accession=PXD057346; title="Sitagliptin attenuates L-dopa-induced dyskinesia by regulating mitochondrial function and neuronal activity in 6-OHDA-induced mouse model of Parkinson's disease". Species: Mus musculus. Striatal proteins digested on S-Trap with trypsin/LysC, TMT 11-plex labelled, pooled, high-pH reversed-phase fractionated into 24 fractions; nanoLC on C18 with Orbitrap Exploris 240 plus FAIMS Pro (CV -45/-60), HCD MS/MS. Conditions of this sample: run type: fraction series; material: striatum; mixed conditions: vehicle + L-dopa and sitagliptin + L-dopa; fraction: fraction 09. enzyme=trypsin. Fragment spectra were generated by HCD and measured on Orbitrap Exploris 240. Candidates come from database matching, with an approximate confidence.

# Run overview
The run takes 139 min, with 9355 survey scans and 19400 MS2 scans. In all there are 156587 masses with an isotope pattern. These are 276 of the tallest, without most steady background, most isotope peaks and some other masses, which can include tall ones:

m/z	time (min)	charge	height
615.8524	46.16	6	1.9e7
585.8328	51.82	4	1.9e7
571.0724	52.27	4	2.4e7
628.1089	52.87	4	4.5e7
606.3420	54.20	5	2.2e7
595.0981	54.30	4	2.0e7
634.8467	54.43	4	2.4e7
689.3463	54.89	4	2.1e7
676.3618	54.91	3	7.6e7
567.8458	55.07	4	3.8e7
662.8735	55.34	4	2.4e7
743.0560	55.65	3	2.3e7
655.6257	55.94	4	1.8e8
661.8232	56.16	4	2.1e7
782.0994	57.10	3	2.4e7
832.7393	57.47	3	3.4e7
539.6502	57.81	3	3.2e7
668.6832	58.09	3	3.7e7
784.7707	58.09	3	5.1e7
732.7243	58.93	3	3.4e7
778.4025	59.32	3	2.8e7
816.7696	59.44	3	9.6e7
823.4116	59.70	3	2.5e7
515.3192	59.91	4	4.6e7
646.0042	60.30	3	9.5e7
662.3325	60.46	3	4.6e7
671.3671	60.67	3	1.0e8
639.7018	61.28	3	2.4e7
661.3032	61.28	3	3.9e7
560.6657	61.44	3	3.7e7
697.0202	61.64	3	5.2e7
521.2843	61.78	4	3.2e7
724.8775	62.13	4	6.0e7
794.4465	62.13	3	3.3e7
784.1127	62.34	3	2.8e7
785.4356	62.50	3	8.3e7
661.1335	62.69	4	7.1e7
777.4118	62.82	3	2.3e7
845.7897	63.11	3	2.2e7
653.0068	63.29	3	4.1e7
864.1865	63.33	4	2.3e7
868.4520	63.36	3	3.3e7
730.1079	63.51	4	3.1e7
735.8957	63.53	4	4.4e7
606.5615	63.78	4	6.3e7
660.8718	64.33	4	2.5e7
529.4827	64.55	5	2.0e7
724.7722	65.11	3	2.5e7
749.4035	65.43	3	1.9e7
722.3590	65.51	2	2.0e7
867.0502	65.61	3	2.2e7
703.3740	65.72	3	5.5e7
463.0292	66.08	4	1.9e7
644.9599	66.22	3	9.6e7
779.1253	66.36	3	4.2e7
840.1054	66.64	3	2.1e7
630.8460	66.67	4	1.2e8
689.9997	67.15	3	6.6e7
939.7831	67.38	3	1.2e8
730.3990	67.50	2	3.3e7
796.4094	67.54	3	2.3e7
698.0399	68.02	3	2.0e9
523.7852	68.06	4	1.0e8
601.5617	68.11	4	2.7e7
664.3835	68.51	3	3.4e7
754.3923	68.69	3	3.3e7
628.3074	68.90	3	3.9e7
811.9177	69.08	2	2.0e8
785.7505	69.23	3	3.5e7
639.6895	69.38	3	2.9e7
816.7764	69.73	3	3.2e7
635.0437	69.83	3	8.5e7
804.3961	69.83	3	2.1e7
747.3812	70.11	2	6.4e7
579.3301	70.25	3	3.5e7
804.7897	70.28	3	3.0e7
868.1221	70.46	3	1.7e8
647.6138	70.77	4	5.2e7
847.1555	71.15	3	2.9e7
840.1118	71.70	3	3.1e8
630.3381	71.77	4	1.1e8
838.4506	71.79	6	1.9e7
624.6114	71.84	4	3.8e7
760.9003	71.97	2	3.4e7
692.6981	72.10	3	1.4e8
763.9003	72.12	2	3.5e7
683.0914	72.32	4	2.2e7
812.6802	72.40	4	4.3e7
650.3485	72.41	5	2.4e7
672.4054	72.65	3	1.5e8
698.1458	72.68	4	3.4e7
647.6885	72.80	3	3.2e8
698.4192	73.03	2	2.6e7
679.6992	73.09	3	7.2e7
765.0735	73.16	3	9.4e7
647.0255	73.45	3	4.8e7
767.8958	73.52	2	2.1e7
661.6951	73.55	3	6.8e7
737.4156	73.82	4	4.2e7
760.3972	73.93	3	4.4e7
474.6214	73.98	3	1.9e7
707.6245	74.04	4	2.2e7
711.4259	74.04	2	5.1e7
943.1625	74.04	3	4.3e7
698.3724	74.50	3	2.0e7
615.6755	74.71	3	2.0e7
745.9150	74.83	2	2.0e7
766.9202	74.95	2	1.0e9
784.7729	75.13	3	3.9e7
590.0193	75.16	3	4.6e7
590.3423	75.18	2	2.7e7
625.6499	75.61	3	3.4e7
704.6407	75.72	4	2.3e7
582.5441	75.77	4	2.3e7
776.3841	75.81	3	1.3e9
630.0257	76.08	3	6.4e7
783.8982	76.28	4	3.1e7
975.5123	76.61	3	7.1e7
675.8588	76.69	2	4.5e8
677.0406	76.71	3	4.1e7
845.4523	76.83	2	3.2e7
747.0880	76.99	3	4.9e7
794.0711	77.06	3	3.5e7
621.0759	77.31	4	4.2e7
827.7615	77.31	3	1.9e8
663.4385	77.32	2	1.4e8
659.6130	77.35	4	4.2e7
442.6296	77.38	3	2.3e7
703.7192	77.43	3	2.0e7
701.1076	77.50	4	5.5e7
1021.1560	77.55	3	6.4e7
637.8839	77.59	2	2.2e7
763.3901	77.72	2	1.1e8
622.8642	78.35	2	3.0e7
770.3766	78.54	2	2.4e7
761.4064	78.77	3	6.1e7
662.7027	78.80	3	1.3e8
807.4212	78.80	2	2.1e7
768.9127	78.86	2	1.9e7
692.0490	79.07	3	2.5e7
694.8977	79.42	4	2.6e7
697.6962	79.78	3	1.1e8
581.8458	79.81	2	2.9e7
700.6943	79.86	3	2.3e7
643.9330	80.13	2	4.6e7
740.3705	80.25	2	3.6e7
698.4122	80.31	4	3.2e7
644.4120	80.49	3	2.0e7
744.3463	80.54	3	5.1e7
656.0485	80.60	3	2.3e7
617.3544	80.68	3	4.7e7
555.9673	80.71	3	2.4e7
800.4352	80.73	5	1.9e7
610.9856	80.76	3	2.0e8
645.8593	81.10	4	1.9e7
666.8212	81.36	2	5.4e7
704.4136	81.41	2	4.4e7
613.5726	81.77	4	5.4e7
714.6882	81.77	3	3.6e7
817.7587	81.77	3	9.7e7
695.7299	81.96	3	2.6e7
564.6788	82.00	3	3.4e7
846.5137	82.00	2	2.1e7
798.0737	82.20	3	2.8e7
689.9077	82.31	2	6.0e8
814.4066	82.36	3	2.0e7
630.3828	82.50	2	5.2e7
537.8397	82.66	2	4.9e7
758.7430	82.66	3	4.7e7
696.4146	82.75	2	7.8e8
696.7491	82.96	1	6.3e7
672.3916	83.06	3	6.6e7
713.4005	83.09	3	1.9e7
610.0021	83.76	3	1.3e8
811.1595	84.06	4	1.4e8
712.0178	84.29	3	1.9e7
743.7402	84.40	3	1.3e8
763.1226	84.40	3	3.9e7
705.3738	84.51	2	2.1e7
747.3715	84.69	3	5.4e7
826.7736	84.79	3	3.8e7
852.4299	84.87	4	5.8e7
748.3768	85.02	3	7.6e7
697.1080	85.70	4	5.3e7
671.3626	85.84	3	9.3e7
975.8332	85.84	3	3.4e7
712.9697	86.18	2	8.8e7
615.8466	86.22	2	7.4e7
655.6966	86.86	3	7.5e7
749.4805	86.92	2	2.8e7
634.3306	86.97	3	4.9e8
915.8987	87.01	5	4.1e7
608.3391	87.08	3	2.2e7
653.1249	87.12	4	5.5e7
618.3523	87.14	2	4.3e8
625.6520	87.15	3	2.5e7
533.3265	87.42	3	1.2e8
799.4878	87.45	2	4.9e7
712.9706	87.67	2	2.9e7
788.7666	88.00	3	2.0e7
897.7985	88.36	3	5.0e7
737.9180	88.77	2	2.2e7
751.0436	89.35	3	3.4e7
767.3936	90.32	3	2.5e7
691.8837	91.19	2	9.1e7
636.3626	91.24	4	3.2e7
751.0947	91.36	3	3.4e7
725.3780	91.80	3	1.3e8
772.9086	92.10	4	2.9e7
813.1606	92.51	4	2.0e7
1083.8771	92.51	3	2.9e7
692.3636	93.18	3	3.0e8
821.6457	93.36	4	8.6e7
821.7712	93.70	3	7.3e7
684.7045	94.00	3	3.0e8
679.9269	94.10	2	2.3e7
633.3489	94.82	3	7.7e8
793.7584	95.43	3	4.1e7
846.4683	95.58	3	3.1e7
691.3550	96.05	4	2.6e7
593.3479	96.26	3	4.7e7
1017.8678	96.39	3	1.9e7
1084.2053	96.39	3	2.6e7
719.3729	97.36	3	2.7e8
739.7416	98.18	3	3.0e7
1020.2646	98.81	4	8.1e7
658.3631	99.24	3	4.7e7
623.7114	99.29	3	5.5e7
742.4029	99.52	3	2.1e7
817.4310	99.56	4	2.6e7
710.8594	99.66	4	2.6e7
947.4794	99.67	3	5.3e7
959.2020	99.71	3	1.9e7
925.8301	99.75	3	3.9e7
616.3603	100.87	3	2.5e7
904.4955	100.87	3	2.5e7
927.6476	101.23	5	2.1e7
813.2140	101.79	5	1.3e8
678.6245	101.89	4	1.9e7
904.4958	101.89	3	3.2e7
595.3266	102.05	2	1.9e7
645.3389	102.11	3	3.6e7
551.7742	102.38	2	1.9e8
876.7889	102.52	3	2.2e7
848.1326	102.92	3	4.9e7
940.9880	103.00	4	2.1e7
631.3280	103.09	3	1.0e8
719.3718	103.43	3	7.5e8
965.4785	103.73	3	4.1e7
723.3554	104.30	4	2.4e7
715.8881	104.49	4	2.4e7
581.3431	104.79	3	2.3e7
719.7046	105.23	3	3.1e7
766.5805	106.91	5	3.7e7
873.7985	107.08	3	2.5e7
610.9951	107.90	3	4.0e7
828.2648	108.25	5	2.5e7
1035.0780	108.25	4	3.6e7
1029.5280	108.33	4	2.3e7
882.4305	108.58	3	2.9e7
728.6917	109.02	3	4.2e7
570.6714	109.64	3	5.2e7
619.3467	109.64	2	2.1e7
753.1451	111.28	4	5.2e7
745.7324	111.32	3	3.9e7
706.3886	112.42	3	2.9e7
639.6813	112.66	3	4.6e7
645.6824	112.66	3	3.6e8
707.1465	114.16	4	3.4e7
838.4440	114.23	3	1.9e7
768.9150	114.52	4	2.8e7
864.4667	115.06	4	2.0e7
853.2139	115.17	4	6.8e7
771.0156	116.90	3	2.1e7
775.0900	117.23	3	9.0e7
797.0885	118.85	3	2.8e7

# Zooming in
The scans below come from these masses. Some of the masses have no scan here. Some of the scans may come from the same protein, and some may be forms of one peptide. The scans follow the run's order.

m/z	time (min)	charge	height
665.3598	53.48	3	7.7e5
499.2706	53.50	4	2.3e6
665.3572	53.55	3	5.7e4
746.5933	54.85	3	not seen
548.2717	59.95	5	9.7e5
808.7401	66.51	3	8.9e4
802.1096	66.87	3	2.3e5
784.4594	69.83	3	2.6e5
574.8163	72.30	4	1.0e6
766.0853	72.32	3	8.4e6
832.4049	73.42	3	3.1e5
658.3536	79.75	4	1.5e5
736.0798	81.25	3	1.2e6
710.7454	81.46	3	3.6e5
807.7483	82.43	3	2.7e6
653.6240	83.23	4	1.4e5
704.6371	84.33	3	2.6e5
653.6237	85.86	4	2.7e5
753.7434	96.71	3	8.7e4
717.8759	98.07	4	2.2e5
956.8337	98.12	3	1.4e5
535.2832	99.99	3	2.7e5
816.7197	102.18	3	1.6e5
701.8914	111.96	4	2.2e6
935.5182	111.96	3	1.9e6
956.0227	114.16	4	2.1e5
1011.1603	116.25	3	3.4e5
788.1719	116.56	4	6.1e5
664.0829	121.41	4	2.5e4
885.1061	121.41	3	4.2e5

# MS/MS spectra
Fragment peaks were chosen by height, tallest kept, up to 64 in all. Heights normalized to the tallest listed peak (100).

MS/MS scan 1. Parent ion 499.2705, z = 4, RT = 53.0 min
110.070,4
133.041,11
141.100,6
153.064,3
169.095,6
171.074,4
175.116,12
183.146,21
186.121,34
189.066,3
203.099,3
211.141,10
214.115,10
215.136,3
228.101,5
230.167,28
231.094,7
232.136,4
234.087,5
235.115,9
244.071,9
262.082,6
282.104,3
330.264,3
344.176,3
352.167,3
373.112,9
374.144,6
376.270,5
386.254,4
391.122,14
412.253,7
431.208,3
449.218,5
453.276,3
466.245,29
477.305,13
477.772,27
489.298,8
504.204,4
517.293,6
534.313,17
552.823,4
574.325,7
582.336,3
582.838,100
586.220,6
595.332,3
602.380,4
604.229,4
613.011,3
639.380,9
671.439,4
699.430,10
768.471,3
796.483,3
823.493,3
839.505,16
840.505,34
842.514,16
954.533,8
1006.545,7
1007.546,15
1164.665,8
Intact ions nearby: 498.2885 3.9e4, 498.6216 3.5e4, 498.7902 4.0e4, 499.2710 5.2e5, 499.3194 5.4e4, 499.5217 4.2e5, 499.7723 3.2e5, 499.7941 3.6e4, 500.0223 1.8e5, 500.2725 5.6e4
Peptide candidates:
- NVC[Carbamidomethyl]TELLPIMK[TMT6plex]PHGR [0.99]
From: Carbonyl reductase [NADPH] 3 (Cbr3, Q8K354)
Interpreted peaks:
  175.116 y1
  232.136 y2
  466.245 y4
  823.493 y5
  412.253 y5^2
  954.533 y6
  477.772 y6^2
  534.313 y7^2
  1164.665 y8
  582.838 y8^2
  639.380 y9^2
  214.115 b2
  374.144 b3
  604.229 b5
  352.167 y3-NH3
  449.218 y4-NH3
  574.325 y8-NH3^2
  586.220 b5-H2O
  186.121 a2
  183.146 int LP-CO
  203.099 int TE-CO
  211.141 int LP
  231.094 int TE
  234.087 int C[Carbamidomethyl]T-CO
  235.115 int PH
  244.071 int C[Carbamidomethyl]T-H2O
  262.082 int C[Carbamidomethyl]T
  344.176 int TEL
  373.112 int C[Carbamidomethyl]TE-H2O
  391.122 int C[Carbamidomethyl]TE
  489.298 int MK[TMT6plex]
  504.204 int C[Carbamidomethyl]TEL
  602.380 int IMK[TMT6plex]
  699.430 int PIMK[TMT6plex]
  796.483 int PIMK[TMT6plex]P
  110.070 immonium H
  133.041 immonium C(cam)
  230.167 intact tag

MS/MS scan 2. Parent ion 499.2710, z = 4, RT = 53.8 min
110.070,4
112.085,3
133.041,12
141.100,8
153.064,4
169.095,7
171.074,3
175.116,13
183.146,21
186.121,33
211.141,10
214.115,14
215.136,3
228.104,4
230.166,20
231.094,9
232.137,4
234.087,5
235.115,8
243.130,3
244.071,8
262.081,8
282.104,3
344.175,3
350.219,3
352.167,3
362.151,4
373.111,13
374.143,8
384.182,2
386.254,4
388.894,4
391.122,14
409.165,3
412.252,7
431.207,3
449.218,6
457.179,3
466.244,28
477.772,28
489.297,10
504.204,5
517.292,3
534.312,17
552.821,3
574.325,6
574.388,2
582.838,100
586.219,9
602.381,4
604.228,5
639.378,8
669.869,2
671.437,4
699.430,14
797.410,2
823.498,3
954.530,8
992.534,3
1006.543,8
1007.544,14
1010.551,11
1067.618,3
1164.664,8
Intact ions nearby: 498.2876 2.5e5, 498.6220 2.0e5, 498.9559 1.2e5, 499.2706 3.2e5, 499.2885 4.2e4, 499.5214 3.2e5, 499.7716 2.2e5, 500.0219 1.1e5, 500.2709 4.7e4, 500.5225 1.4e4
The same precursor as scan 1. The peaks in common include scan 1's y5, y5^2, y6, y6^2, y7^2, y8, y8^2 and y9^2.
Peptide candidates:
- NVC[Carbamidomethyl]TELLPIMK[TMT6plex]PHGR [0.99]
From: Carbonyl reductase [NADPH] 3 (Cbr3, Q8K354)
Interpreted peaks:
  175.116 y1
  232.137 y2
  466.244 y4
  823.498 y5
  412.252 y5^2
  954.530 y6
  477.772 y6^2
  1067.618 y7
  534.312 y7^2
  1164.664 y8
  582.838 y8^2
  388.894 y8^3
  639.378 y9^2
  214.115 b2
  374.143 b3
  604.228 b5
  352.167 y3-NH3
  449.218 y4-NH3
  574.325 y8-NH3^2
  457.179 b4-H2O
  586.219 b5-H2O
  186.121 a2
  183.146 int LP-CO
  211.141 int LP
  215.136 int EL-CO
  231.094 int TE
  234.087 int C[Carbamidomethyl]T-CO
  235.115 int PH
  243.130 int EL
  244.071 int C[Carbamidomethyl]T-H2O
  262.081 int C[Carbamidomethyl]T
  344.175 int TEL
  373.111 int C[Carbamidomethyl]TE-H2O
  391.122 int C[Carbamidomethyl]TE
  489.297 int MK[TMT6plex]
  504.204 int C[Carbamidomethyl]TEL
  602.381 int IMK[TMT6plex]
  699.430 int PIMK[TMT6plex]
  110.070 immonium H
  112.085 immonium R-NH3
  133.041 immonium C(cam)
  230.166 intact tag

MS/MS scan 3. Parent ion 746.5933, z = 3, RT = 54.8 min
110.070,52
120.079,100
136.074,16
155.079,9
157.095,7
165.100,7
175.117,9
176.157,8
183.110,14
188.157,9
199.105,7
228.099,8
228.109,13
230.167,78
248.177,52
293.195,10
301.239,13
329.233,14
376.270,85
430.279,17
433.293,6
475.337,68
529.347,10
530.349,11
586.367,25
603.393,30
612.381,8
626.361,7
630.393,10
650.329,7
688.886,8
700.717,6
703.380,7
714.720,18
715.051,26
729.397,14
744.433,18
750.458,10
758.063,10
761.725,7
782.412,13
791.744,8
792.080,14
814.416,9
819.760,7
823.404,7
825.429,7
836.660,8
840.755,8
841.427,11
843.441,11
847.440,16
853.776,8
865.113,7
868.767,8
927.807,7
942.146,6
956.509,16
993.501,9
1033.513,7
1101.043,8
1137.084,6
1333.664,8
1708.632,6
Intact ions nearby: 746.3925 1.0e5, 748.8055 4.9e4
Peptide candidates: none found

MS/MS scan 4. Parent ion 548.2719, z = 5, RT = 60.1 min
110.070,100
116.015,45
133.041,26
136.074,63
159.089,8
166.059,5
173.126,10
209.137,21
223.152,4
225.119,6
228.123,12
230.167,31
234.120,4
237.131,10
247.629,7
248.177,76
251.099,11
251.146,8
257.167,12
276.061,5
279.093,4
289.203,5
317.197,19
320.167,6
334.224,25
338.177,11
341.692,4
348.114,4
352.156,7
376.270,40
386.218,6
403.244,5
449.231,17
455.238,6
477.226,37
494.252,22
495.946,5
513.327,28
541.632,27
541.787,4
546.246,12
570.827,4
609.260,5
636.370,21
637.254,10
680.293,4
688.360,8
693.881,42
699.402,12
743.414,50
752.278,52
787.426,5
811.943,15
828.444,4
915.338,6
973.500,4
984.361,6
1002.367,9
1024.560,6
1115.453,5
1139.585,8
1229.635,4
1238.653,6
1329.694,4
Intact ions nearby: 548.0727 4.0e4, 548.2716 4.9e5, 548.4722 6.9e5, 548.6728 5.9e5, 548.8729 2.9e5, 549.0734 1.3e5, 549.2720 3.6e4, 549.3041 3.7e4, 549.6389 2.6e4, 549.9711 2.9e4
Peptide candidates:
- [TMT6plex]-SFHDFYLVM[Oxidation]PFM[Oxidation]QTDLQK[TMT6plex] [0.60]
From: Mitogen-activated protein kinase 13 (Mapk13, Q9Z1B7), if the peptide is right
Interpreted peaks:
  376.270 y1
  317.197 b1
  1139.585 b7
  1238.653 b8
  289.203 a1
  110.070 immonium H
  136.074 immonium Y

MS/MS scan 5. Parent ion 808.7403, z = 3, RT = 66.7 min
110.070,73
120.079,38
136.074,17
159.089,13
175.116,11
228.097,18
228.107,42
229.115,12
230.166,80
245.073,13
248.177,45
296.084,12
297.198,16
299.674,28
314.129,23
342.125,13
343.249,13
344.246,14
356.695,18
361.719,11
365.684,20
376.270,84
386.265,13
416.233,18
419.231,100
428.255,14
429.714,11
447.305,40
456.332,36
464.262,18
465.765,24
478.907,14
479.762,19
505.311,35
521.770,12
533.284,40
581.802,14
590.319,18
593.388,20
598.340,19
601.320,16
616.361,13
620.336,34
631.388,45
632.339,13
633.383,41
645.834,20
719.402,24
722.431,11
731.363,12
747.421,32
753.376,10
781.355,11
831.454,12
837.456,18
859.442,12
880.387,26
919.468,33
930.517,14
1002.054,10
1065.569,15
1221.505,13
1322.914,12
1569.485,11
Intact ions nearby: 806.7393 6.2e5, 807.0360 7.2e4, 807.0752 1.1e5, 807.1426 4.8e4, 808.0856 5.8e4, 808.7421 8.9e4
Peptide candidates:
- [TMT6plex]-WTISNFSFFMDGTREK[TMT6plex] [0.45]
From: Speckle-type BTB/POZ protein family member 2 (Spopfm2, Q3UTC4), if the peptide is right
Interpreted peaks:
  376.270 y1
  505.311 y2
  533.284 y7^2
  831.454 b5
  1065.569 b7
  120.079 immonium F
  159.089 immonium W

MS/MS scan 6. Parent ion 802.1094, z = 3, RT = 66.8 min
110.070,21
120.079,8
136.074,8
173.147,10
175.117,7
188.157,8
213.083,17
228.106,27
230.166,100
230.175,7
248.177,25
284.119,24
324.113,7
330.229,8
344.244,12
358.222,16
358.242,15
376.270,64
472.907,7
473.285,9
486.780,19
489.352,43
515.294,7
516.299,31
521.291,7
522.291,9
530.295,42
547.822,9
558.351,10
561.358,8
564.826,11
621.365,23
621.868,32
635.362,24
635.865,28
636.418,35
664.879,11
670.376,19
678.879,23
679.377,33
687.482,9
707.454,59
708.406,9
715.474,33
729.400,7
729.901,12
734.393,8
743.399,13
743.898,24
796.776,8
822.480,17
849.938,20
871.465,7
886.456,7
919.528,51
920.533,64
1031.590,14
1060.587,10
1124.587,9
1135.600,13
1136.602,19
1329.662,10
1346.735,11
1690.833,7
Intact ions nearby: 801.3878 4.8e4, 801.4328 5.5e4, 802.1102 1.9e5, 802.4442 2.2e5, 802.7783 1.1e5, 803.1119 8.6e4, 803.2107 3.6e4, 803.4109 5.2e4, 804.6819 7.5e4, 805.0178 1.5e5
Peptide candidates:
- [TMT6plex]-QK[TMT6plex]PC[Carbamidomethyl]SPLSEPDAFLK[TMT6plex] [0.99]
From: Zinc finger protein 318 (Znf318, Q99PP2)
Interpreted peaks:
  376.270 y1
  489.352 y2
  636.418 y3
  707.454 y4
  822.480 y5
  919.528 y6
  1135.600 y8
  358.222 b1
  715.474 b2
  358.242 b2^2
  486.780 b4^2
  530.295 b5^2
  635.362 b7^2
  678.879 b8^2
  743.399 b9^2
  521.291 b5-H2O^2
  734.393 b9-H2O^2
  330.229 a1
  687.482 a2
  213.083 int PD
  284.119 int PDA
  120.079 immonium F
  230.166 intact tag
  635.865 b7^2 isotope
  679.377 b8^2 isotope

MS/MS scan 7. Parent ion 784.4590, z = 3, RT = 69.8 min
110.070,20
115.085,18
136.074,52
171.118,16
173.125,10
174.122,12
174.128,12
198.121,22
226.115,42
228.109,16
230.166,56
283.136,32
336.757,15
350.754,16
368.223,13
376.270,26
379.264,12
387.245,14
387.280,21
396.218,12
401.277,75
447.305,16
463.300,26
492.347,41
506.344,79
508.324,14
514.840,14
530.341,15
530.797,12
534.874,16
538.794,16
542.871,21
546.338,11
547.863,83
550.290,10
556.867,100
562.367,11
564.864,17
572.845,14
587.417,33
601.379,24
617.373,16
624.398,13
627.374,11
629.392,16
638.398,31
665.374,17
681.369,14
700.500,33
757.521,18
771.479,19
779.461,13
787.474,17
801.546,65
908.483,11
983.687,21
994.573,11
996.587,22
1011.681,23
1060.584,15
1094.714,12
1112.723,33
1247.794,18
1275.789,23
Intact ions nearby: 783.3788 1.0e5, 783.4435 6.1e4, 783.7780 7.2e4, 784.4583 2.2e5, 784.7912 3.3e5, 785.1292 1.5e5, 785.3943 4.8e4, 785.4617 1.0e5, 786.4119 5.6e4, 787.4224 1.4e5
Peptide candidates:
- [TMT6plex]-K[TMT6plex]LTPITYPQGLAM[Dioxidation]AK[TMT6plex] [0.90]
From: Ras-related C3 botulinum toxin substrate 1 (Rac1, P63001)
Interpreted peaks:
  376.270 y1
  447.305 y2
  681.369 y4
  538.794 y8^2
  587.417 b1
  700.500 b2
  350.754 b2^2
  801.546 b3
  401.277 b3^2
  1011.681 b5
  506.344 b5^2
  1112.723 b6
  556.867 b6^2
  1275.789 b7
  638.398 b7^2
  779.461 b10^2
  1094.714 b6-H2O
  547.863 b6-H2O^2
  629.392 b7-H2O^2
  983.687 a5
  1247.794 a7
  198.121 int PQ-CO
  226.115 int PQ
  283.136 int PQG
  396.218 int PQGL
  136.074 immonium Y
  230.166 intact tag

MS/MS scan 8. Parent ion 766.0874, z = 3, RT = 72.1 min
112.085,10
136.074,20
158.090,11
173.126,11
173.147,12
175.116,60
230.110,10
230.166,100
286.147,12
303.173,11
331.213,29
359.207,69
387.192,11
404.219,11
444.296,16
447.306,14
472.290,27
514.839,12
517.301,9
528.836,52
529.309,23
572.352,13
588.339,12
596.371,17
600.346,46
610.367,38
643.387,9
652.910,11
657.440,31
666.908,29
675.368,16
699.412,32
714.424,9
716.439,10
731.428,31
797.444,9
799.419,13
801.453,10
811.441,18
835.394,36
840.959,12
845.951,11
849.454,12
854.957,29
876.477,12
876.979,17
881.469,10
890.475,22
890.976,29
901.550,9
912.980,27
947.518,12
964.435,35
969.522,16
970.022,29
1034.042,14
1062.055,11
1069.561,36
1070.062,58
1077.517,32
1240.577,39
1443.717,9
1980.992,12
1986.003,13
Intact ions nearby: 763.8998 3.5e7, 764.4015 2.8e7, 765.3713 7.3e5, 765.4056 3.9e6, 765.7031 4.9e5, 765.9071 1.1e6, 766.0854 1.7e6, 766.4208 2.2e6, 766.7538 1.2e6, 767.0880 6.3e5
Peptide candidates:
- [TMT6plex]-EIGAVK[TMT6plex]YLEC[Carbamidomethyl]SALTQR [0.99]
From: Ras-related C3 botulinum toxin substrate 1 (Rac1, P63001)
Interpreted peaks:
  175.116 y1
  303.173 y2
  404.219 y3
  517.301 y4
  588.339 y5
  675.368 y6
  835.394 y7
  964.435 y8
  1077.517 y9
  1240.577 y10
  799.419 y11^2
  912.980 y14^2
  969.522 y15^2
  359.207 b1
  472.290 b2
  529.309 b3
  600.346 b4
  699.412 b5
  528.836 b6^2
  610.367 b7^2
  666.908 b8^2
  731.428 b9^2
  811.441 b10^2
  854.957 b11^2
  890.475 b12^2
  158.090 y1-NH3
  286.147 y2-NH3
  387.192 y3-NH3
  845.951 b11-H2O^2
  881.469 b12-H2O^2
  331.213 a1
  444.296 a2
  572.352 a4
  230.110 int TQ
  112.085 immonium R-NH3
  136.074 immonium Y
  230.166 intact tag
  890.976 b12^2 isotope
  970.022 y15^2 isotope

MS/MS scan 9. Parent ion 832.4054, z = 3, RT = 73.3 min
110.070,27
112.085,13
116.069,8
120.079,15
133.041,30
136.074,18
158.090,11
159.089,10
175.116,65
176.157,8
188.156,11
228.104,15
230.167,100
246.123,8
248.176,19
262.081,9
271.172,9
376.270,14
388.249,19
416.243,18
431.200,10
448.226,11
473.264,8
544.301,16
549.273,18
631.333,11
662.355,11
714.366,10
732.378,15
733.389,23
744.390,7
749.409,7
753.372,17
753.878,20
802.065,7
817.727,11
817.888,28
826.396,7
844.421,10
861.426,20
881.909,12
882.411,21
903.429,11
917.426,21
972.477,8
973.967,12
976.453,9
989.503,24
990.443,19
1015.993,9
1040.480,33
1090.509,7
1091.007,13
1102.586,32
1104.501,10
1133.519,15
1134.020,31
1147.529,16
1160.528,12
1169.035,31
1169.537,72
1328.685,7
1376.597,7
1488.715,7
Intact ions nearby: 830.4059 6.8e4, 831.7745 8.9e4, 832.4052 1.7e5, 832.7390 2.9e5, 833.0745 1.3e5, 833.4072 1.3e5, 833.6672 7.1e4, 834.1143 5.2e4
Peptide candidates:
- [TMT6plex]-WGASTEEC[Carbamidomethyl]SRLQQALTC[Carbamidomethyl]LR [0.99]
From: Kinase suppressor of Ras 1 (Ksr1, Q61097)
Interpreted peaks:
  175.116 y1
  448.226 y3
  549.273 y4
  662.355 y5
  733.389 y6
  989.503 y8
  1102.586 y9
  753.372 y12^2
  882.411 y14^2
  976.453 y16^2
  1040.480 y18^2
  416.243 b1
  473.264 b2
  544.301 b3
  631.333 b4
  732.378 b5
  817.888 b12^2
  881.909 b13^2
  917.426 b14^2
  973.967 b15^2
  1104.501 b17^2
  158.090 y1-NH3
  271.172 y2-NH3
  431.200 y3-NH3
  844.421 y7-NH3
  972.477 y8-NH3
  1328.685 y11-NH3
  714.366 b5-H2O
  1376.597 b10-NH3
  388.249 a1
  826.396 precursor-H2O^3
  262.081 int TC[Carbamidomethyl]
  112.085 immonium R-NH3
  133.041 immonium C(cam)
  159.089 immonium W
  230.167 intact tag
  753.878 y12^2 isotope

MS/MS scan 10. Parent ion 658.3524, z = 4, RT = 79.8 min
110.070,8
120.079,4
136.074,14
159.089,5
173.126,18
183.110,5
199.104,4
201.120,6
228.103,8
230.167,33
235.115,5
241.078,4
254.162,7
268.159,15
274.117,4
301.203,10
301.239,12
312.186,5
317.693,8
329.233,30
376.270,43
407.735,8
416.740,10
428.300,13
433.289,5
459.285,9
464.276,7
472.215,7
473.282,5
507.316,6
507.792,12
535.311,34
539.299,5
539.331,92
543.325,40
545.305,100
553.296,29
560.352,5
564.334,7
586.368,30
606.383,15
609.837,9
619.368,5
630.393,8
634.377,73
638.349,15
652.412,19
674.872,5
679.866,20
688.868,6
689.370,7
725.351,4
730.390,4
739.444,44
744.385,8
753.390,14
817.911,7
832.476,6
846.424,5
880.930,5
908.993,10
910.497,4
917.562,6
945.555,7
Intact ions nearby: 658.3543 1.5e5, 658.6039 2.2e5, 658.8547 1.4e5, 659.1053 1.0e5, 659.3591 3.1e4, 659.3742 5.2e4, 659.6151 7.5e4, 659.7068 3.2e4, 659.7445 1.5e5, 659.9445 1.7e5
Peptide candidates:
- [TMT6plex]-APHVPTIC[Carbamidomethyl]LGTEEGSISIYK[TMT6plex] [0.99]
From: Rho guanine nucleotide exchange factor 10 (Arhgef10, Q8C033)
Interpreted peaks:
  376.270 y1
  539.331 y2
  652.412 y3
  739.444 y4
  301.203 b1
  535.311 b3
  268.159 b3^2
  634.377 b4
  317.693 b4^2
  832.476 b6
  416.740 b6^2
  945.555 b7
  473.282 b7^2
  553.296 b8^2
  609.837 b9^2
  638.349 b10^2
  688.868 b11^2
  753.390 b12^2
  817.911 b13^2
  846.424 b14^2
  407.735 b6-H2O^2
  464.276 b7-H2O^2
  679.866 b11-H2O^2
  744.385 b12-H2O^2
  880.930 b15-H2O^2
  507.316 a3
  606.383 a4
  917.562 a7
  173.126 int SI-CO
  183.110 int SI-H2O
  199.104 int PT
  201.120 int SI
  235.115 int PH
  274.117 int IC[Carbamidomethyl]
  312.186 int PTI
  472.215 int PTIC[Carbamidomethyl]
  110.070 immonium H
  136.074 immonium Y
  230.167 intact tag
  689.370 b11^2 isotope

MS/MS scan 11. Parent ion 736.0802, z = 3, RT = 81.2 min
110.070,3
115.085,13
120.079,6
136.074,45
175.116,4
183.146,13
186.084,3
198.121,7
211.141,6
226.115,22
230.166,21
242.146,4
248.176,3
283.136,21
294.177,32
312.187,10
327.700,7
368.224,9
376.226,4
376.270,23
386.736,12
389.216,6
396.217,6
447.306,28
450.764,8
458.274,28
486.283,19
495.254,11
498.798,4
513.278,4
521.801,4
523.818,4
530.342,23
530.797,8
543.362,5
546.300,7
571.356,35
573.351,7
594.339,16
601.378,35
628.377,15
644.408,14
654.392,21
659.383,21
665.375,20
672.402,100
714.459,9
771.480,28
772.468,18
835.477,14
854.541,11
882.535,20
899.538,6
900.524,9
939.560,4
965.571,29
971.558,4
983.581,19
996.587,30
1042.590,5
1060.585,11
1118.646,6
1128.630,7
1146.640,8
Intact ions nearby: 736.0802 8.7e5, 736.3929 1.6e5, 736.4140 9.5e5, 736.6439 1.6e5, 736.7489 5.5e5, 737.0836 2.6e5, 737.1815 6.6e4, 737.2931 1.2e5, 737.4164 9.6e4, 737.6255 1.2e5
Peptide candidates:
- [TMT6plex]-K[Succinyl]LTPITYPQGLAM[Oxidation]AK[TMT6plex] [0.90]
From: Ras-related C3 botulinum toxin substrate 1 (Rac1, P63001)
Interpreted peaks:
  376.270 y1
  447.306 y2
  594.339 y3
  665.375 y4
  835.477 y6
  1060.585 y8
  530.797 y8^2
  458.274 b1
  571.356 b2
  672.402 b3
  882.535 b5
  983.581 b6
  1146.640 b7
  530.342 y3-CH4SO
  601.378 y4-CH4SO
  714.459 y5-CH4SO
  771.480 y6-CH4SO
  899.538 y7-CH4SO
  996.587 y8-CH4SO
  498.798 y8-CH4SO^2
  654.392 b3-H2O
  327.700 b3-H2O^2
  376.226 b4-H2O^2
  965.571 b6-H2O
  1128.630 b7-H2O
  543.362 a2
  644.408 a3
  854.541 a5
  1118.646 a7
  183.146 int PI-CO
  186.084 int QG
  198.121 int PQ-CO
  211.141 int PI
  226.115 int PQ
  242.146 int GLA
  283.136 int PQG
  294.177 int LTP-H2O
  312.187 int LTP
  396.217 int PQGL
  136.074 immonium Y
  230.166 intact tag

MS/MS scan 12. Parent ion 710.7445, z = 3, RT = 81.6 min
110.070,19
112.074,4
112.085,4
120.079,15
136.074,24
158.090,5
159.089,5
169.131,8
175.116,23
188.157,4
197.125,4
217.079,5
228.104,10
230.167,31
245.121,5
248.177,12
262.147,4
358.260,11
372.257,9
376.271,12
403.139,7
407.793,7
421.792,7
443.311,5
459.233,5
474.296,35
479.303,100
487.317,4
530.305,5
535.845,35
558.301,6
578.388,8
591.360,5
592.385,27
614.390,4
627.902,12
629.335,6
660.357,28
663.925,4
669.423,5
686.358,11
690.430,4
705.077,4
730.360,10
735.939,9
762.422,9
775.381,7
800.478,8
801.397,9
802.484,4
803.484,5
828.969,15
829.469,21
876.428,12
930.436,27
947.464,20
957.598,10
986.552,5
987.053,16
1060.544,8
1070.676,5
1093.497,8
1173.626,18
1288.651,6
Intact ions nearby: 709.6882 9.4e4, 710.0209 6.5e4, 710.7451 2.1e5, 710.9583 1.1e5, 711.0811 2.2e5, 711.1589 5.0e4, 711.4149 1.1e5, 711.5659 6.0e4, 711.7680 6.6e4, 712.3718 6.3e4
Peptide candidates:
- [TMT6plex]-GK[TMT6plex]VVDLLATDADIVSR [0.99]
From: Adenylosuccinate synthetase isozyme 1 (Adss1, P28650)
Interpreted peaks:
  175.116 y1
  262.147 y2
  474.296 y4
  660.357 y6
  775.381 y7
  876.428 y8
  947.464 y9
  1060.544 y10
  1173.626 y11
  1288.651 y12
  372.257 b3^2
  421.792 b4^2
  957.598 b5
  479.303 b5^2
  1070.676 b6
  535.845 b6^2
  592.385 b7^2
  627.902 b8^2
  735.939 b10^2
  828.969 b12^2
  158.090 y1-NH3
  245.121 y2-NH3
  930.436 y9-NH3
  669.423 b9-H2O^2
  217.079 int TD
  403.139 int TDAD
  112.085 immonium R-NH3
  230.167 intact tag
  829.469 b12^2 isotope

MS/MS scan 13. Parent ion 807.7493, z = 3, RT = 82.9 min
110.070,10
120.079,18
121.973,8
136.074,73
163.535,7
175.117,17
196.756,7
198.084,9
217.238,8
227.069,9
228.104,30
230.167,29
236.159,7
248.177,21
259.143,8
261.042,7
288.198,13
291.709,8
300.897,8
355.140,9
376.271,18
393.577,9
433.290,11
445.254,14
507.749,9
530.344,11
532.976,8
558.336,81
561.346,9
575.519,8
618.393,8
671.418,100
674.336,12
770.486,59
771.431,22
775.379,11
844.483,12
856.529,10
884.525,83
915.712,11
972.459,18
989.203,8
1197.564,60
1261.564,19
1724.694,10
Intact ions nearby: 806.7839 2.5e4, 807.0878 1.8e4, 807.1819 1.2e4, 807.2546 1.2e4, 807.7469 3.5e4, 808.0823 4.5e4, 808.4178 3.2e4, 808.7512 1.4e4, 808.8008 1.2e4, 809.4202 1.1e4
Peptide candidates:
- [TMT6plex]-TNLIVNYLPQNM[Oxidation]TQEELR [0.99]
From: ELAV-like protein 1 (Elavl1, P70372)
Interpreted peaks:
  175.117 y1
  288.198 y2
  674.336 y5
  775.379 y6
  1261.564 y10
  445.254 b2
  558.336 b3
  671.418 b4
  770.486 b5
  884.525 b6
  972.459 y8-CH4SO
  1197.564 y10-CH4SO
  530.344 a3
  856.529 a6
  136.074 immonium Y
  230.167 intact tag

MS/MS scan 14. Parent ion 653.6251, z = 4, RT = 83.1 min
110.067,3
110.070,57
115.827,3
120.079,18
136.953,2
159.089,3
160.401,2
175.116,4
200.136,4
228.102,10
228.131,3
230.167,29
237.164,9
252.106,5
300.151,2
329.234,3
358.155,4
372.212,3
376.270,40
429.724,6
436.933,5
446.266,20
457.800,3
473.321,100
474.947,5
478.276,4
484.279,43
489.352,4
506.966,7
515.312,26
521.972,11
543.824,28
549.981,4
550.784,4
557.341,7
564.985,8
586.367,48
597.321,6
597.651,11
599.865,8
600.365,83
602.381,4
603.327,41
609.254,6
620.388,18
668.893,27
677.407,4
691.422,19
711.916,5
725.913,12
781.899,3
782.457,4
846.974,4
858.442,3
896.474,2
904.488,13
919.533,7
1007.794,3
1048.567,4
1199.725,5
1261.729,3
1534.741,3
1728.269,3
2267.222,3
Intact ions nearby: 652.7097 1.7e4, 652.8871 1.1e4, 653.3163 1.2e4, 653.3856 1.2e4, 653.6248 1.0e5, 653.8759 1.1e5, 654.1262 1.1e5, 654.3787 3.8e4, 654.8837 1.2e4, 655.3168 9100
Peptide candidates:
- [TMT6plex]-VIDK[TMT6plex]DGIHNLEN[Deamidated]IAFPK[TMT6plex] [0.99]
From: Proteasome subunit beta type-2 (Psmb2, Q9R1P3)
Interpreted peaks:
  376.270 y1
  473.321 y2
  237.164 y2^2
  620.388 y3
  691.422 y4
  919.533 y6
  1048.567 y7
  329.234 b1
  557.341 b3
  457.800 b4^2
  515.312 b5^2
  543.824 b6^2
  1199.725 b7
  600.365 b7^2
  668.893 b8^2
  446.266 b8^3
  725.913 b9^2
  484.279 b9^3
  782.457 b10^2
  521.972 b10^3
  846.974 b11^2
  564.985 b11^3
  904.488 b12^2
  603.327 b12^3
  602.381 y3-H2O
  200.136 int NL-CO
  228.131 int NL
  252.106 int HN
  300.151 int N[Deamidated]IA
  358.155 int LEN[Deamidated]
  586.367 int IDK[TMT6plex]
  110.070 immonium H
  120.079 immonium F
  230.167 intact tag

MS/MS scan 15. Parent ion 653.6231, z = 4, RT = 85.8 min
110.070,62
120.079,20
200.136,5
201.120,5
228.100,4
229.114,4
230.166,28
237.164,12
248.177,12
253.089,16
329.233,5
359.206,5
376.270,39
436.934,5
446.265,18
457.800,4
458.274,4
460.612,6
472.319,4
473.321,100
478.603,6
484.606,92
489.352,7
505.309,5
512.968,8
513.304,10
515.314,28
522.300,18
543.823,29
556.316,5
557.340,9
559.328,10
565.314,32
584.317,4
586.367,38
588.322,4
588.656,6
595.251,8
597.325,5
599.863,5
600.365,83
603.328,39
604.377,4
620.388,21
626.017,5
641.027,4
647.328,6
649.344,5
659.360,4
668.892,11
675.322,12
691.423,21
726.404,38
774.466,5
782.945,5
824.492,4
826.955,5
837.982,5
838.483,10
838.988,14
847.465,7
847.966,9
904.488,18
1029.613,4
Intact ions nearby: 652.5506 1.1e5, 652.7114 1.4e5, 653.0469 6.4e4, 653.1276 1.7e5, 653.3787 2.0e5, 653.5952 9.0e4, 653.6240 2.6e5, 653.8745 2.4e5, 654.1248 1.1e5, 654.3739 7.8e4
The same precursor as scan 14, but 3 min later. A modification may sit on another residue here, which would move the fragments between the two sites. Recurring here: scan 14's b8^3, b12^2, b12^3, y1, y2, y2^2, y3 and y4.
Peptide candidates:
- [TMT6plex]-VIDK[TMT6plex]DGIHN[Deamidated]LENIAFPK[TMT6plex] [0.99]
From: Proteasome subunit beta type-2 (Psmb2, Q9R1P3)
Interpreted peaks:
  376.270 y1
  473.321 y2
  237.164 y2^2
  620.388 y3
  691.423 y4
  329.233 b1
  557.340 b3
  457.800 b4^2
  1029.613 b5
  515.314 b5^2
  543.823 b6^2
  600.365 b7^2
  668.892 b8^2
  446.265 b8^3
  726.404 b9^2
  484.606 b9^3
  782.945 b10^2
  522.300 b10^3
  847.465 b11^2
  565.314 b11^3
  904.488 b12^2
  603.328 b12^3
  641.027 b13^3
  201.120 int ID-CO
  229.114 int ID
  253.089 int HN[Deamidated]
  586.367 int IDK[TMT6plex]
  110.070 immonium H
  120.079 immonium F
  230.166 intact tag
  847.966 b11^2 isotope

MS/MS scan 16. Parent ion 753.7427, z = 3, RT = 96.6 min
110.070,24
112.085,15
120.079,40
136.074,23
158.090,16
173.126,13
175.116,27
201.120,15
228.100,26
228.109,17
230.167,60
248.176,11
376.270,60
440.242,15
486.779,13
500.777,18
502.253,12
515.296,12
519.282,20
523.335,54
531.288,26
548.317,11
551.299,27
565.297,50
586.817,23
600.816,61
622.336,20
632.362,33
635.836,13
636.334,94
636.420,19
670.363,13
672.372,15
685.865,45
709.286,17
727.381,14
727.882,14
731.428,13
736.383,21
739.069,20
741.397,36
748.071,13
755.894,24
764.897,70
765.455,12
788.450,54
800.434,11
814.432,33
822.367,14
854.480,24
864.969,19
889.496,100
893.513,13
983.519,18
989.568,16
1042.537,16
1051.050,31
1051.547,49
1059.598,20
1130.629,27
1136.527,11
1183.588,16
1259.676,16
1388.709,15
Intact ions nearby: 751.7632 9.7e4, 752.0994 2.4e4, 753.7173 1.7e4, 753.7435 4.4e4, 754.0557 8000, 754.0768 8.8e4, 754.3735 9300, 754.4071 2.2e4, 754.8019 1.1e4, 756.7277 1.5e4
Peptide candidates:
- [TMT6plex]-SVDRALEEAAVTGVLSLSGR [0.99]
From: DISP complex protein LRCH3 (Lrch3, Q8BVU0)
Interpreted peaks:
  175.116 y1
  519.282 y5
  632.362 y6
  731.428 y7
  788.450 y8
  889.496 y9
  1059.598 y11
  1130.629 y12
  1259.676 y13
  1388.709 y14
  864.969 y17^2
  531.288 b3
  500.777 b7^2
  565.297 b8^2
  600.816 b9^2
  636.334 b10^2
  685.865 b11^2
  736.383 b12^2
  764.897 b13^2
  814.432 b14^2
  158.090 y1-NH3
  502.253 y5-NH3
  670.363 b4-NH3
  741.397 b5-NH3
  854.480 b6-NH3
  983.519 b7-NH3
  1183.588 b9-NH3
  727.381 b12-H2O^2
  727.882 b12-NH3^2
  755.894 b13-H2O^2
  748.071 precursor-NH3^3
  173.126 int VT-CO
  201.120 int VT
  112.085 immonium R-NH3
  230.167 intact tag

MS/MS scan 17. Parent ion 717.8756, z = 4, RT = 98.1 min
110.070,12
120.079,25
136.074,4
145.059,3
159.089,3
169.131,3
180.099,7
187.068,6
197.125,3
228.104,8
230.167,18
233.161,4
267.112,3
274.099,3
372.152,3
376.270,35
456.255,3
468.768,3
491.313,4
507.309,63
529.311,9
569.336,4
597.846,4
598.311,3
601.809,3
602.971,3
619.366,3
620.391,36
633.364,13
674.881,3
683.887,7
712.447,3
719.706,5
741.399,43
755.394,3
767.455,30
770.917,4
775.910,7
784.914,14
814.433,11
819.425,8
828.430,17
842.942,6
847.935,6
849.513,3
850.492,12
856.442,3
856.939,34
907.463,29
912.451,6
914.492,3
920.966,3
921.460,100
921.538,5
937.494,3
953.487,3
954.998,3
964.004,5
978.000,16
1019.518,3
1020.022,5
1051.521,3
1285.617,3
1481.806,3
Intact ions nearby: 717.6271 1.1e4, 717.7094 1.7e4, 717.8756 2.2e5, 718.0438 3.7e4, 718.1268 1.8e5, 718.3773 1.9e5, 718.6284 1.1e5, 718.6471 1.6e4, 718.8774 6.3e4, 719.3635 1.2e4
Peptide candidates:
- [TMT6plex]-GLEPERIIGATDSSGELM[Oxidation]FLMK[TMT6plex] [0.99]
From: Chromobox protein homolog 1 (Cbx1, P83917)
Interpreted peaks:
  376.270 y1
  507.309 y2
  620.391 y3
  767.455 y4
  914.492 y5
  529.311 b3
  456.255 b6^2
  569.336 b8^2
  597.846 b9^2
  633.364 b10^2
  683.887 b11^2
  1481.806 b12
  741.399 b12^2
  784.914 b13^2
  828.430 b14^2
  856.939 b15^2
  921.460 b16^2
  978.000 b17^2
  1051.521 b18^2
  850.492 y5-CH4SO
  598.311 y8-H2O^2
  674.881 b11-H2O^2
  775.910 b13-H2O^2
  819.425 b14-H2O^2
  847.935 b15-H2O^2
  912.451 b16-H2O^2
  145.059 int SG
  187.068 int GE
  274.099 int SGE
  120.079 immonium F
  230.167 intact tag

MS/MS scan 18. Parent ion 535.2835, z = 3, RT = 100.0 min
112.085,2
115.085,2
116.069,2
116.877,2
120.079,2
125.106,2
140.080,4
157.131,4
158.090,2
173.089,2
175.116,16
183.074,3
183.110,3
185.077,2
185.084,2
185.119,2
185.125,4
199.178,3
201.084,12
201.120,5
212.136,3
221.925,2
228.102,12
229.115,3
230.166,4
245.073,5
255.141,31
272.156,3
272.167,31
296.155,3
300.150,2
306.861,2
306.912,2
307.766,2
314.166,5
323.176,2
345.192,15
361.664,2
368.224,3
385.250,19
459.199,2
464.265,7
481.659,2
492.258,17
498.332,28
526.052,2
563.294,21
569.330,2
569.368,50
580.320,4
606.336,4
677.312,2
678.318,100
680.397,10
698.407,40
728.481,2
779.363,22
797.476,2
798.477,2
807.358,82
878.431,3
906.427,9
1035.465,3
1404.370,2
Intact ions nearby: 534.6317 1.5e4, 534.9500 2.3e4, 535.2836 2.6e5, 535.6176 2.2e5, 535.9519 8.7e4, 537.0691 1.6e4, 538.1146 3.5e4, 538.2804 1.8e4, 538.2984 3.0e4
Peptide candidates:
- [TMT6plex]-DFADEVEAIIPR [0.99]
From: Ribonuclease P protein subunit p38 (Rpp38, Q80UU2)
Interpreted peaks:
  175.116 y1
  272.167 y2
  385.250 y3
  498.332 y4
  569.368 y5
  698.407 y6
  797.476 y7
  345.192 b1
  492.258 b2
  563.294 b3
  678.318 b4
  807.358 b5
  906.427 b6
  1035.465 b7
  158.090 y1-NH3
  255.141 y2-NH3
  368.224 y3-NH3
  680.397 y6-H2O
  464.265 a2
  779.363 a5
  878.431 a6
  157.131 int AI-CO
  173.089 int EA-CO
  183.074 int EA-H2O
  185.125 int AI
  201.084 int EA
  201.120 int EV-CO
  229.115 int EV
  245.073 int DE
  296.155 int EAI-H2O
  300.150 int VEA
  314.166 int EAI
  112.085 immonium R-NH3
  120.079 immonium F
  230.166 intact tag

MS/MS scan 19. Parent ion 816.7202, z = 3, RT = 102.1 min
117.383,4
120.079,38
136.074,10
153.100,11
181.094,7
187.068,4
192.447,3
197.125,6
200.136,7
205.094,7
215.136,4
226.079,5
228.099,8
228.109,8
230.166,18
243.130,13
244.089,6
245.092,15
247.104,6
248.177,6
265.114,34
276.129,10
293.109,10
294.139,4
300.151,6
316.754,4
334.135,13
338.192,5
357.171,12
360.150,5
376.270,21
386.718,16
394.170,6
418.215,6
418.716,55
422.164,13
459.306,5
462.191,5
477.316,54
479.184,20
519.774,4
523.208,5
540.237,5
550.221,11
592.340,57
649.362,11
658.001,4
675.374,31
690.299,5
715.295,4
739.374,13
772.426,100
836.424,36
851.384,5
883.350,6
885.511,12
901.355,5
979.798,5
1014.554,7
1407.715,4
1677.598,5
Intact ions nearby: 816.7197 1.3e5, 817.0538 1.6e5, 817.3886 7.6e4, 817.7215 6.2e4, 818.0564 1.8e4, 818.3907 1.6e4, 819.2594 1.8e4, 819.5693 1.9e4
Peptide candidates:
- EYFGAFGEIENIELPM[Oxidation]DTK[TMT6plex] [0.90]
From: Heterogeneous nuclear ribonucleoprotein D-like (Hnrnpdl, Q9Z130)
Interpreted peaks:
  376.270 y1
  477.316 y2
  592.340 y3
  739.374 y4
  836.424 y5
  418.716 y5^2
  293.109 b2
  715.295 b6
  901.355 b8
  459.306 y2-H2O
  675.374 y4-CH4SO
  772.426 y5-CH4SO
  386.718 y5-CH4SO^2
  885.511 y6-CH4SO
  1014.554 y7-CH4SO
  422.164 b3-H2O
  479.184 b4-H2O
  550.221 b5-H2O
  883.350 b8-H2O
  265.114 a2
  187.068 int GE
  205.094 int FG
  215.136 int EI-CO
  226.079 int EN-H2O
  243.130 int EI
  244.089 int EN
  245.092 int PM[Oxidation]
  276.129 int FGA
  300.151 int GEI
  334.135 int FGE
  357.171 int IEN
  120.079 immonium F
  136.074 immonium Y
  230.166 intact tag

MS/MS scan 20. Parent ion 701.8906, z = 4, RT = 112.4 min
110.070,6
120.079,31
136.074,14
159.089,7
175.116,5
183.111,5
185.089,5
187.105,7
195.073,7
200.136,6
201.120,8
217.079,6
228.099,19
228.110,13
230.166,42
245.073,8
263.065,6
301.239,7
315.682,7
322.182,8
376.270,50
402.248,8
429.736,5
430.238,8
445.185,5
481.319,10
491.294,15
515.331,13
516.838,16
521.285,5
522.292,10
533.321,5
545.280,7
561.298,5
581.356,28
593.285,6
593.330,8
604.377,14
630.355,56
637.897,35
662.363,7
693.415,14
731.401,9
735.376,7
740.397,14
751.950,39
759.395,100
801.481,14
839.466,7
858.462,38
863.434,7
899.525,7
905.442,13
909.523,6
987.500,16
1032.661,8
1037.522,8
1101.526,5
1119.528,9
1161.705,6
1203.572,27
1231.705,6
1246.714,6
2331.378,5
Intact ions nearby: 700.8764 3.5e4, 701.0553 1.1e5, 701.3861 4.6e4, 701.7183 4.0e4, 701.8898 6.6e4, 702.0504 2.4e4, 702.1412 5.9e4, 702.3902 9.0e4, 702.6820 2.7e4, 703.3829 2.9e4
Peptide candidates:
- [TMT6plex]-ATIDEVETDVVEIEAK[TMT6plex]LDK[TMT6plex] [0.99]
From: Arf-GAP with coiled-coil, ANK repeat and PH domain-containing protein (Acap3, Q6NXL5)
Interpreted peaks:
  376.270 y1
  491.294 y2
  604.377 y3
  481.319 y4^2
  1032.661 y5
  516.838 y5^2
  1161.705 y6
  581.356 y6^2
  637.897 y7^2
  751.950 y9^2
  801.481 y10^2
  909.523 y12^2
  402.248 b2
  515.331 b3
  630.355 b4
  759.395 b5
  858.462 b6
  987.500 b7
  1203.572 b9
  693.415 y8-H2O^2
  731.401 a5
  217.079 int TD
  245.073 int DE
  445.185 int VETD
  230.166 intact tag

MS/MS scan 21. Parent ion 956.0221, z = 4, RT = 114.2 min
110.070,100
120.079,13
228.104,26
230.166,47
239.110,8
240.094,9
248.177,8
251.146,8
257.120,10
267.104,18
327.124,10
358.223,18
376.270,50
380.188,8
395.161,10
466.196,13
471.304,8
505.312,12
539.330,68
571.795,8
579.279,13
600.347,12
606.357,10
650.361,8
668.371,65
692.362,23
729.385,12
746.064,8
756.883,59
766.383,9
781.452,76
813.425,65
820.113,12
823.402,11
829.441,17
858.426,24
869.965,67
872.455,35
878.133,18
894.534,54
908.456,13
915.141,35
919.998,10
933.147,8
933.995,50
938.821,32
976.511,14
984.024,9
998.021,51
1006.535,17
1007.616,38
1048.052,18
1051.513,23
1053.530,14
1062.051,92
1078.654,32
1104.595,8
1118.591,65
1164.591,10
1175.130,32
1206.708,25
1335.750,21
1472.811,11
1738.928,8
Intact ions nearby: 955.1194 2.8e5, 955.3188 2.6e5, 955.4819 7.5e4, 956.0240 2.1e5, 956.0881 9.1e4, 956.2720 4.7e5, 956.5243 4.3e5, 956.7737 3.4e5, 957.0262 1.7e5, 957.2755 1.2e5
Peptide candidates:
- [TMT6plex]-QLEEEQRQLEILQQQLLHEQALLLEYK[TMT6plex] [0.99]
From: non-specific serine/threonine protein kinase (Tnik, B2RY17)
Interpreted peaks:
  376.270 y1
  539.330 y2
  668.371 y3
  781.452 y4
  894.534 y5
  1007.616 y6
  1078.654 y7
  1206.708 y8
  1335.750 y9
  1472.811 y10
  358.223 b1
  471.304 b2
  600.347 b3
  729.385 b4
  858.426 b5
  571.795 b7^2
  692.362 b9^2
  756.883 b10^2
  813.425 b11^2
  1738.928 b12
  869.965 b12^2
  933.995 b13^2
  998.021 b14^2
  1062.051 b15^2
  1118.591 b16^2
  1175.130 b17^2
  829.441 b18^3
  872.455 b19^3
  915.141 b20^3
  938.821 b21^3
  976.511 b22^3
  650.361 y3-H2O
  1053.530 b15-NH3^2
  239.110 int HE-CO
  251.146 int LH
  257.120 int QQ
  267.104 int HE
  380.188 int LHE
  395.161 int HEQ
  466.196 int HEQA
  110.070 immonium H
  230.166 intact tag

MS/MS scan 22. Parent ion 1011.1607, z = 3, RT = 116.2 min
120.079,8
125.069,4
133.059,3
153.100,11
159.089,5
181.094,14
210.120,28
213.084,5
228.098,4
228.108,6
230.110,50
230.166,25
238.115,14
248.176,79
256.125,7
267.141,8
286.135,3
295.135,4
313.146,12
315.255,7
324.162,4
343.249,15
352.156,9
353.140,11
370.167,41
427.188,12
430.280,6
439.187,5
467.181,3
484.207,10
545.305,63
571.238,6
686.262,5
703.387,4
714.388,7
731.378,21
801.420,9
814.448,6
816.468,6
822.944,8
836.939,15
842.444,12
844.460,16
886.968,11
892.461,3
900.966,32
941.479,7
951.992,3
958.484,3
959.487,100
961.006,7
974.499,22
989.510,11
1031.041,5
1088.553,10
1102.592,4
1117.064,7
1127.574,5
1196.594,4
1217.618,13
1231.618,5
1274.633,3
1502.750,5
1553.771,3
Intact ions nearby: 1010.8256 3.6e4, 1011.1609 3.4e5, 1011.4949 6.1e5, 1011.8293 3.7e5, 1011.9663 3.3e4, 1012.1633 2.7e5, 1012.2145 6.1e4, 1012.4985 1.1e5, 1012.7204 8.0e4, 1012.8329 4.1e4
Peptide candidates: none found

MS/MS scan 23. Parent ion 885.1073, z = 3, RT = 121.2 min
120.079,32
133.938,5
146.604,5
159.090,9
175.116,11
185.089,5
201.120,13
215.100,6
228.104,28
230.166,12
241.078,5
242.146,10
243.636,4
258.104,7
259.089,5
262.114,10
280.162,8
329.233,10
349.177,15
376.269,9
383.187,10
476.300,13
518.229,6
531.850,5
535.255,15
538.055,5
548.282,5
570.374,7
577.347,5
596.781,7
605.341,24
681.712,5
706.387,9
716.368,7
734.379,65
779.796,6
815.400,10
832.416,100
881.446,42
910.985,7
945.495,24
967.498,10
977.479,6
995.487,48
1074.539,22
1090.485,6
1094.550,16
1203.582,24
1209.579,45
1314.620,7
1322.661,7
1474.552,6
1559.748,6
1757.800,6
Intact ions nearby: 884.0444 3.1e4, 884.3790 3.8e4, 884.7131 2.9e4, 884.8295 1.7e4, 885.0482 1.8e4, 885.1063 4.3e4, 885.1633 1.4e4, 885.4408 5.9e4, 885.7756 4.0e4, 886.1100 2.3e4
Peptide candidates:
- [TMT6plex]-VFEEFNVDLQEELPSLWSSR [0.99]
From: Amphiphysin (Amph, Q7TQF7)
Interpreted peaks:
  175.116 y1
  349.177 y3
  535.255 y4
  832.416 y7
  945.495 y8
  1074.539 y9
  1203.582 y10
  1559.748 y13
  329.233 b1
  476.300 b2
  605.341 b3
  734.379 b4
  881.446 b5
  995.487 b6
  1094.550 b7
  1209.579 b8
  1322.661 b9
  518.229 y4-NH3
  1314.620 y11-NH3
  716.368 b4-H2O
  977.479 b6-H2O
  577.347 a3
  706.387 a4
  967.498 a6
  185.089 int PS
  201.120 int SL
  215.100 int VD
  241.078 int EE-H2O
  242.146 int LQ
  258.104 int QE
  259.089 int EE
  262.114 int FN
  120.079 immonium F
  159.090 immonium W
  230.166 intact tag

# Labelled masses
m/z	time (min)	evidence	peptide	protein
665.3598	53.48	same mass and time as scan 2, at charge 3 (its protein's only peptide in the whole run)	NVC[Carbamidomethyl]TELLPIMK[TMT6plex]PHGR	Cbr3 (rests on one peptide)
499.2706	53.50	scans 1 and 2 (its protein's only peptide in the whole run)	NVC[Carbamidomethyl]TELLPIMK[TMT6plex]PHGR	Cbr3 (rests on one peptide)
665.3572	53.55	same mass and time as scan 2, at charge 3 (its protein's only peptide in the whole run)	NVC[Carbamidomethyl]TELLPIMK[TMT6plex]PHGR	Cbr3 (rests on one peptide)
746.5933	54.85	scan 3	unknown	-
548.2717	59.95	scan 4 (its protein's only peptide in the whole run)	[TMT6plex]-SFHDFYLVM[Oxidation]PFM[Oxidation]QTDLQK[TMT6plex] (uncertain)	Mapk13, if the peptide is right (rests on one peptide)
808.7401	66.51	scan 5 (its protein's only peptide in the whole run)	[TMT6plex]-WTISNFSFFMDGTREK[TMT6plex] (only a guess)	Spopfm2, if the peptide is right (rests on one peptide)
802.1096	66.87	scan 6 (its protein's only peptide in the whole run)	[TMT6plex]-QK[TMT6plex]PC[Carbamidomethyl]SPLSEPDAFLK[TMT6plex]	Znf318 (rests on one peptide)
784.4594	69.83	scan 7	[TMT6plex]-K[TMT6plex]LTPITYPQGLAM[Dioxidation]AK[TMT6plex]	Rac1
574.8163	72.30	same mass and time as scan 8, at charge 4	[TMT6plex]-EIGAVK[TMT6plex]YLEC[Carbamidomethyl]SALTQR	Rac1
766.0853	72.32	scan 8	[TMT6plex]-EIGAVK[TMT6plex]YLEC[Carbamidomethyl]SALTQR	Rac1
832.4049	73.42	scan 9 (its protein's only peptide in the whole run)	[TMT6plex]-WGASTEEC[Carbamidomethyl]SRLQQALTC[Carbamidomethyl]LR	Ksr1 (rests on one peptide)
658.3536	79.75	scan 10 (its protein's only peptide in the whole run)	[TMT6plex]-APHVPTIC[Carbamidomethyl]LGTEEGSISIYK[TMT6plex]	Arhgef10 (rests on one peptide)
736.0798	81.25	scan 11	[TMT6plex]-K[Succinyl]LTPITYPQGLAM[Oxidation]AK[TMT6plex]	Rac1
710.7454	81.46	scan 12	[TMT6plex]-GK[TMT6plex]VVDLLATDADIVSR	Adss1
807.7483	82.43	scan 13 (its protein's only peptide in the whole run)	[TMT6plex]-TNLIVNYLPQNM[Oxidation]TQEELR	Elavl1 (rests on one peptide)
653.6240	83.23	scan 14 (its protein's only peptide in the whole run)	[TMT6plex]-VIDK[TMT6plex]DGIHNLEN[Deamidated]IAFPK[TMT6plex]	Psmb2 (rests on one peptide)
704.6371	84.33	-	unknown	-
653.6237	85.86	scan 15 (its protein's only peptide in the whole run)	[TMT6plex]-VIDK[TMT6plex]DGIHN[Deamidated]LENIAFPK[TMT6plex]	Psmb2 (rests on one peptide)
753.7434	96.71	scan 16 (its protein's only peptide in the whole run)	[TMT6plex]-SVDRALEEAAVTGVLSLSGR	Lrch3 (rests on one peptide)
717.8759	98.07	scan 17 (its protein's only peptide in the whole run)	[TMT6plex]-GLEPERIIGATDSSGELM[Oxidation]FLMK[TMT6plex]	Cbx1 (rests on one peptide)
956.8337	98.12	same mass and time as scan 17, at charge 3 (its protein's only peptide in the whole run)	[TMT6plex]-GLEPERIIGATDSSGELM[Oxidation]FLMK[TMT6plex]	Cbx1 (rests on one peptide)
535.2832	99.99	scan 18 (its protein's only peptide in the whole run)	[TMT6plex]-DFADEVEAIIPR	Rpp38 (rests on one peptide)
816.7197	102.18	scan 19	EYFGAFGEIENIELPM[Oxidation]DTK[TMT6plex]	Hnrnpdl
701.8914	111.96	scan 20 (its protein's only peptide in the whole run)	[TMT6plex]-ATIDEVETDVVEIEAK[TMT6plex]LDK[TMT6plex]	Acap3 (rests on one peptide)
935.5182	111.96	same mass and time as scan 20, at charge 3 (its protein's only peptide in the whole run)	[TMT6plex]-ATIDEVETDVVEIEAK[TMT6plex]LDK[TMT6plex]	Acap3 (rests on one peptide)
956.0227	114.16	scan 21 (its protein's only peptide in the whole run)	[TMT6plex]-QLEEEQRQLEILQQQLLHEQALLLEYK[TMT6plex]	Tnik (rests on one peptide)
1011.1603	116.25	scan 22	unknown	-
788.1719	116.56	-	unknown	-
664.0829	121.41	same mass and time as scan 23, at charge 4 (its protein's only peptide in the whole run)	[TMT6plex]-VFEEFNVDLQEELPSLWSSR	Amph (rests on one peptide)
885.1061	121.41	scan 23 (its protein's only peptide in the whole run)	[TMT6plex]-VFEEFNVDLQEELPSLWSSR	Amph (rests on one peptide)

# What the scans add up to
- Scans 7, 8 and 11: 2 peptides of Ras-related C3 botulinum toxin substrate 1 (Rac1, P63001). These scans cover residues 133-163 of its 192 residues.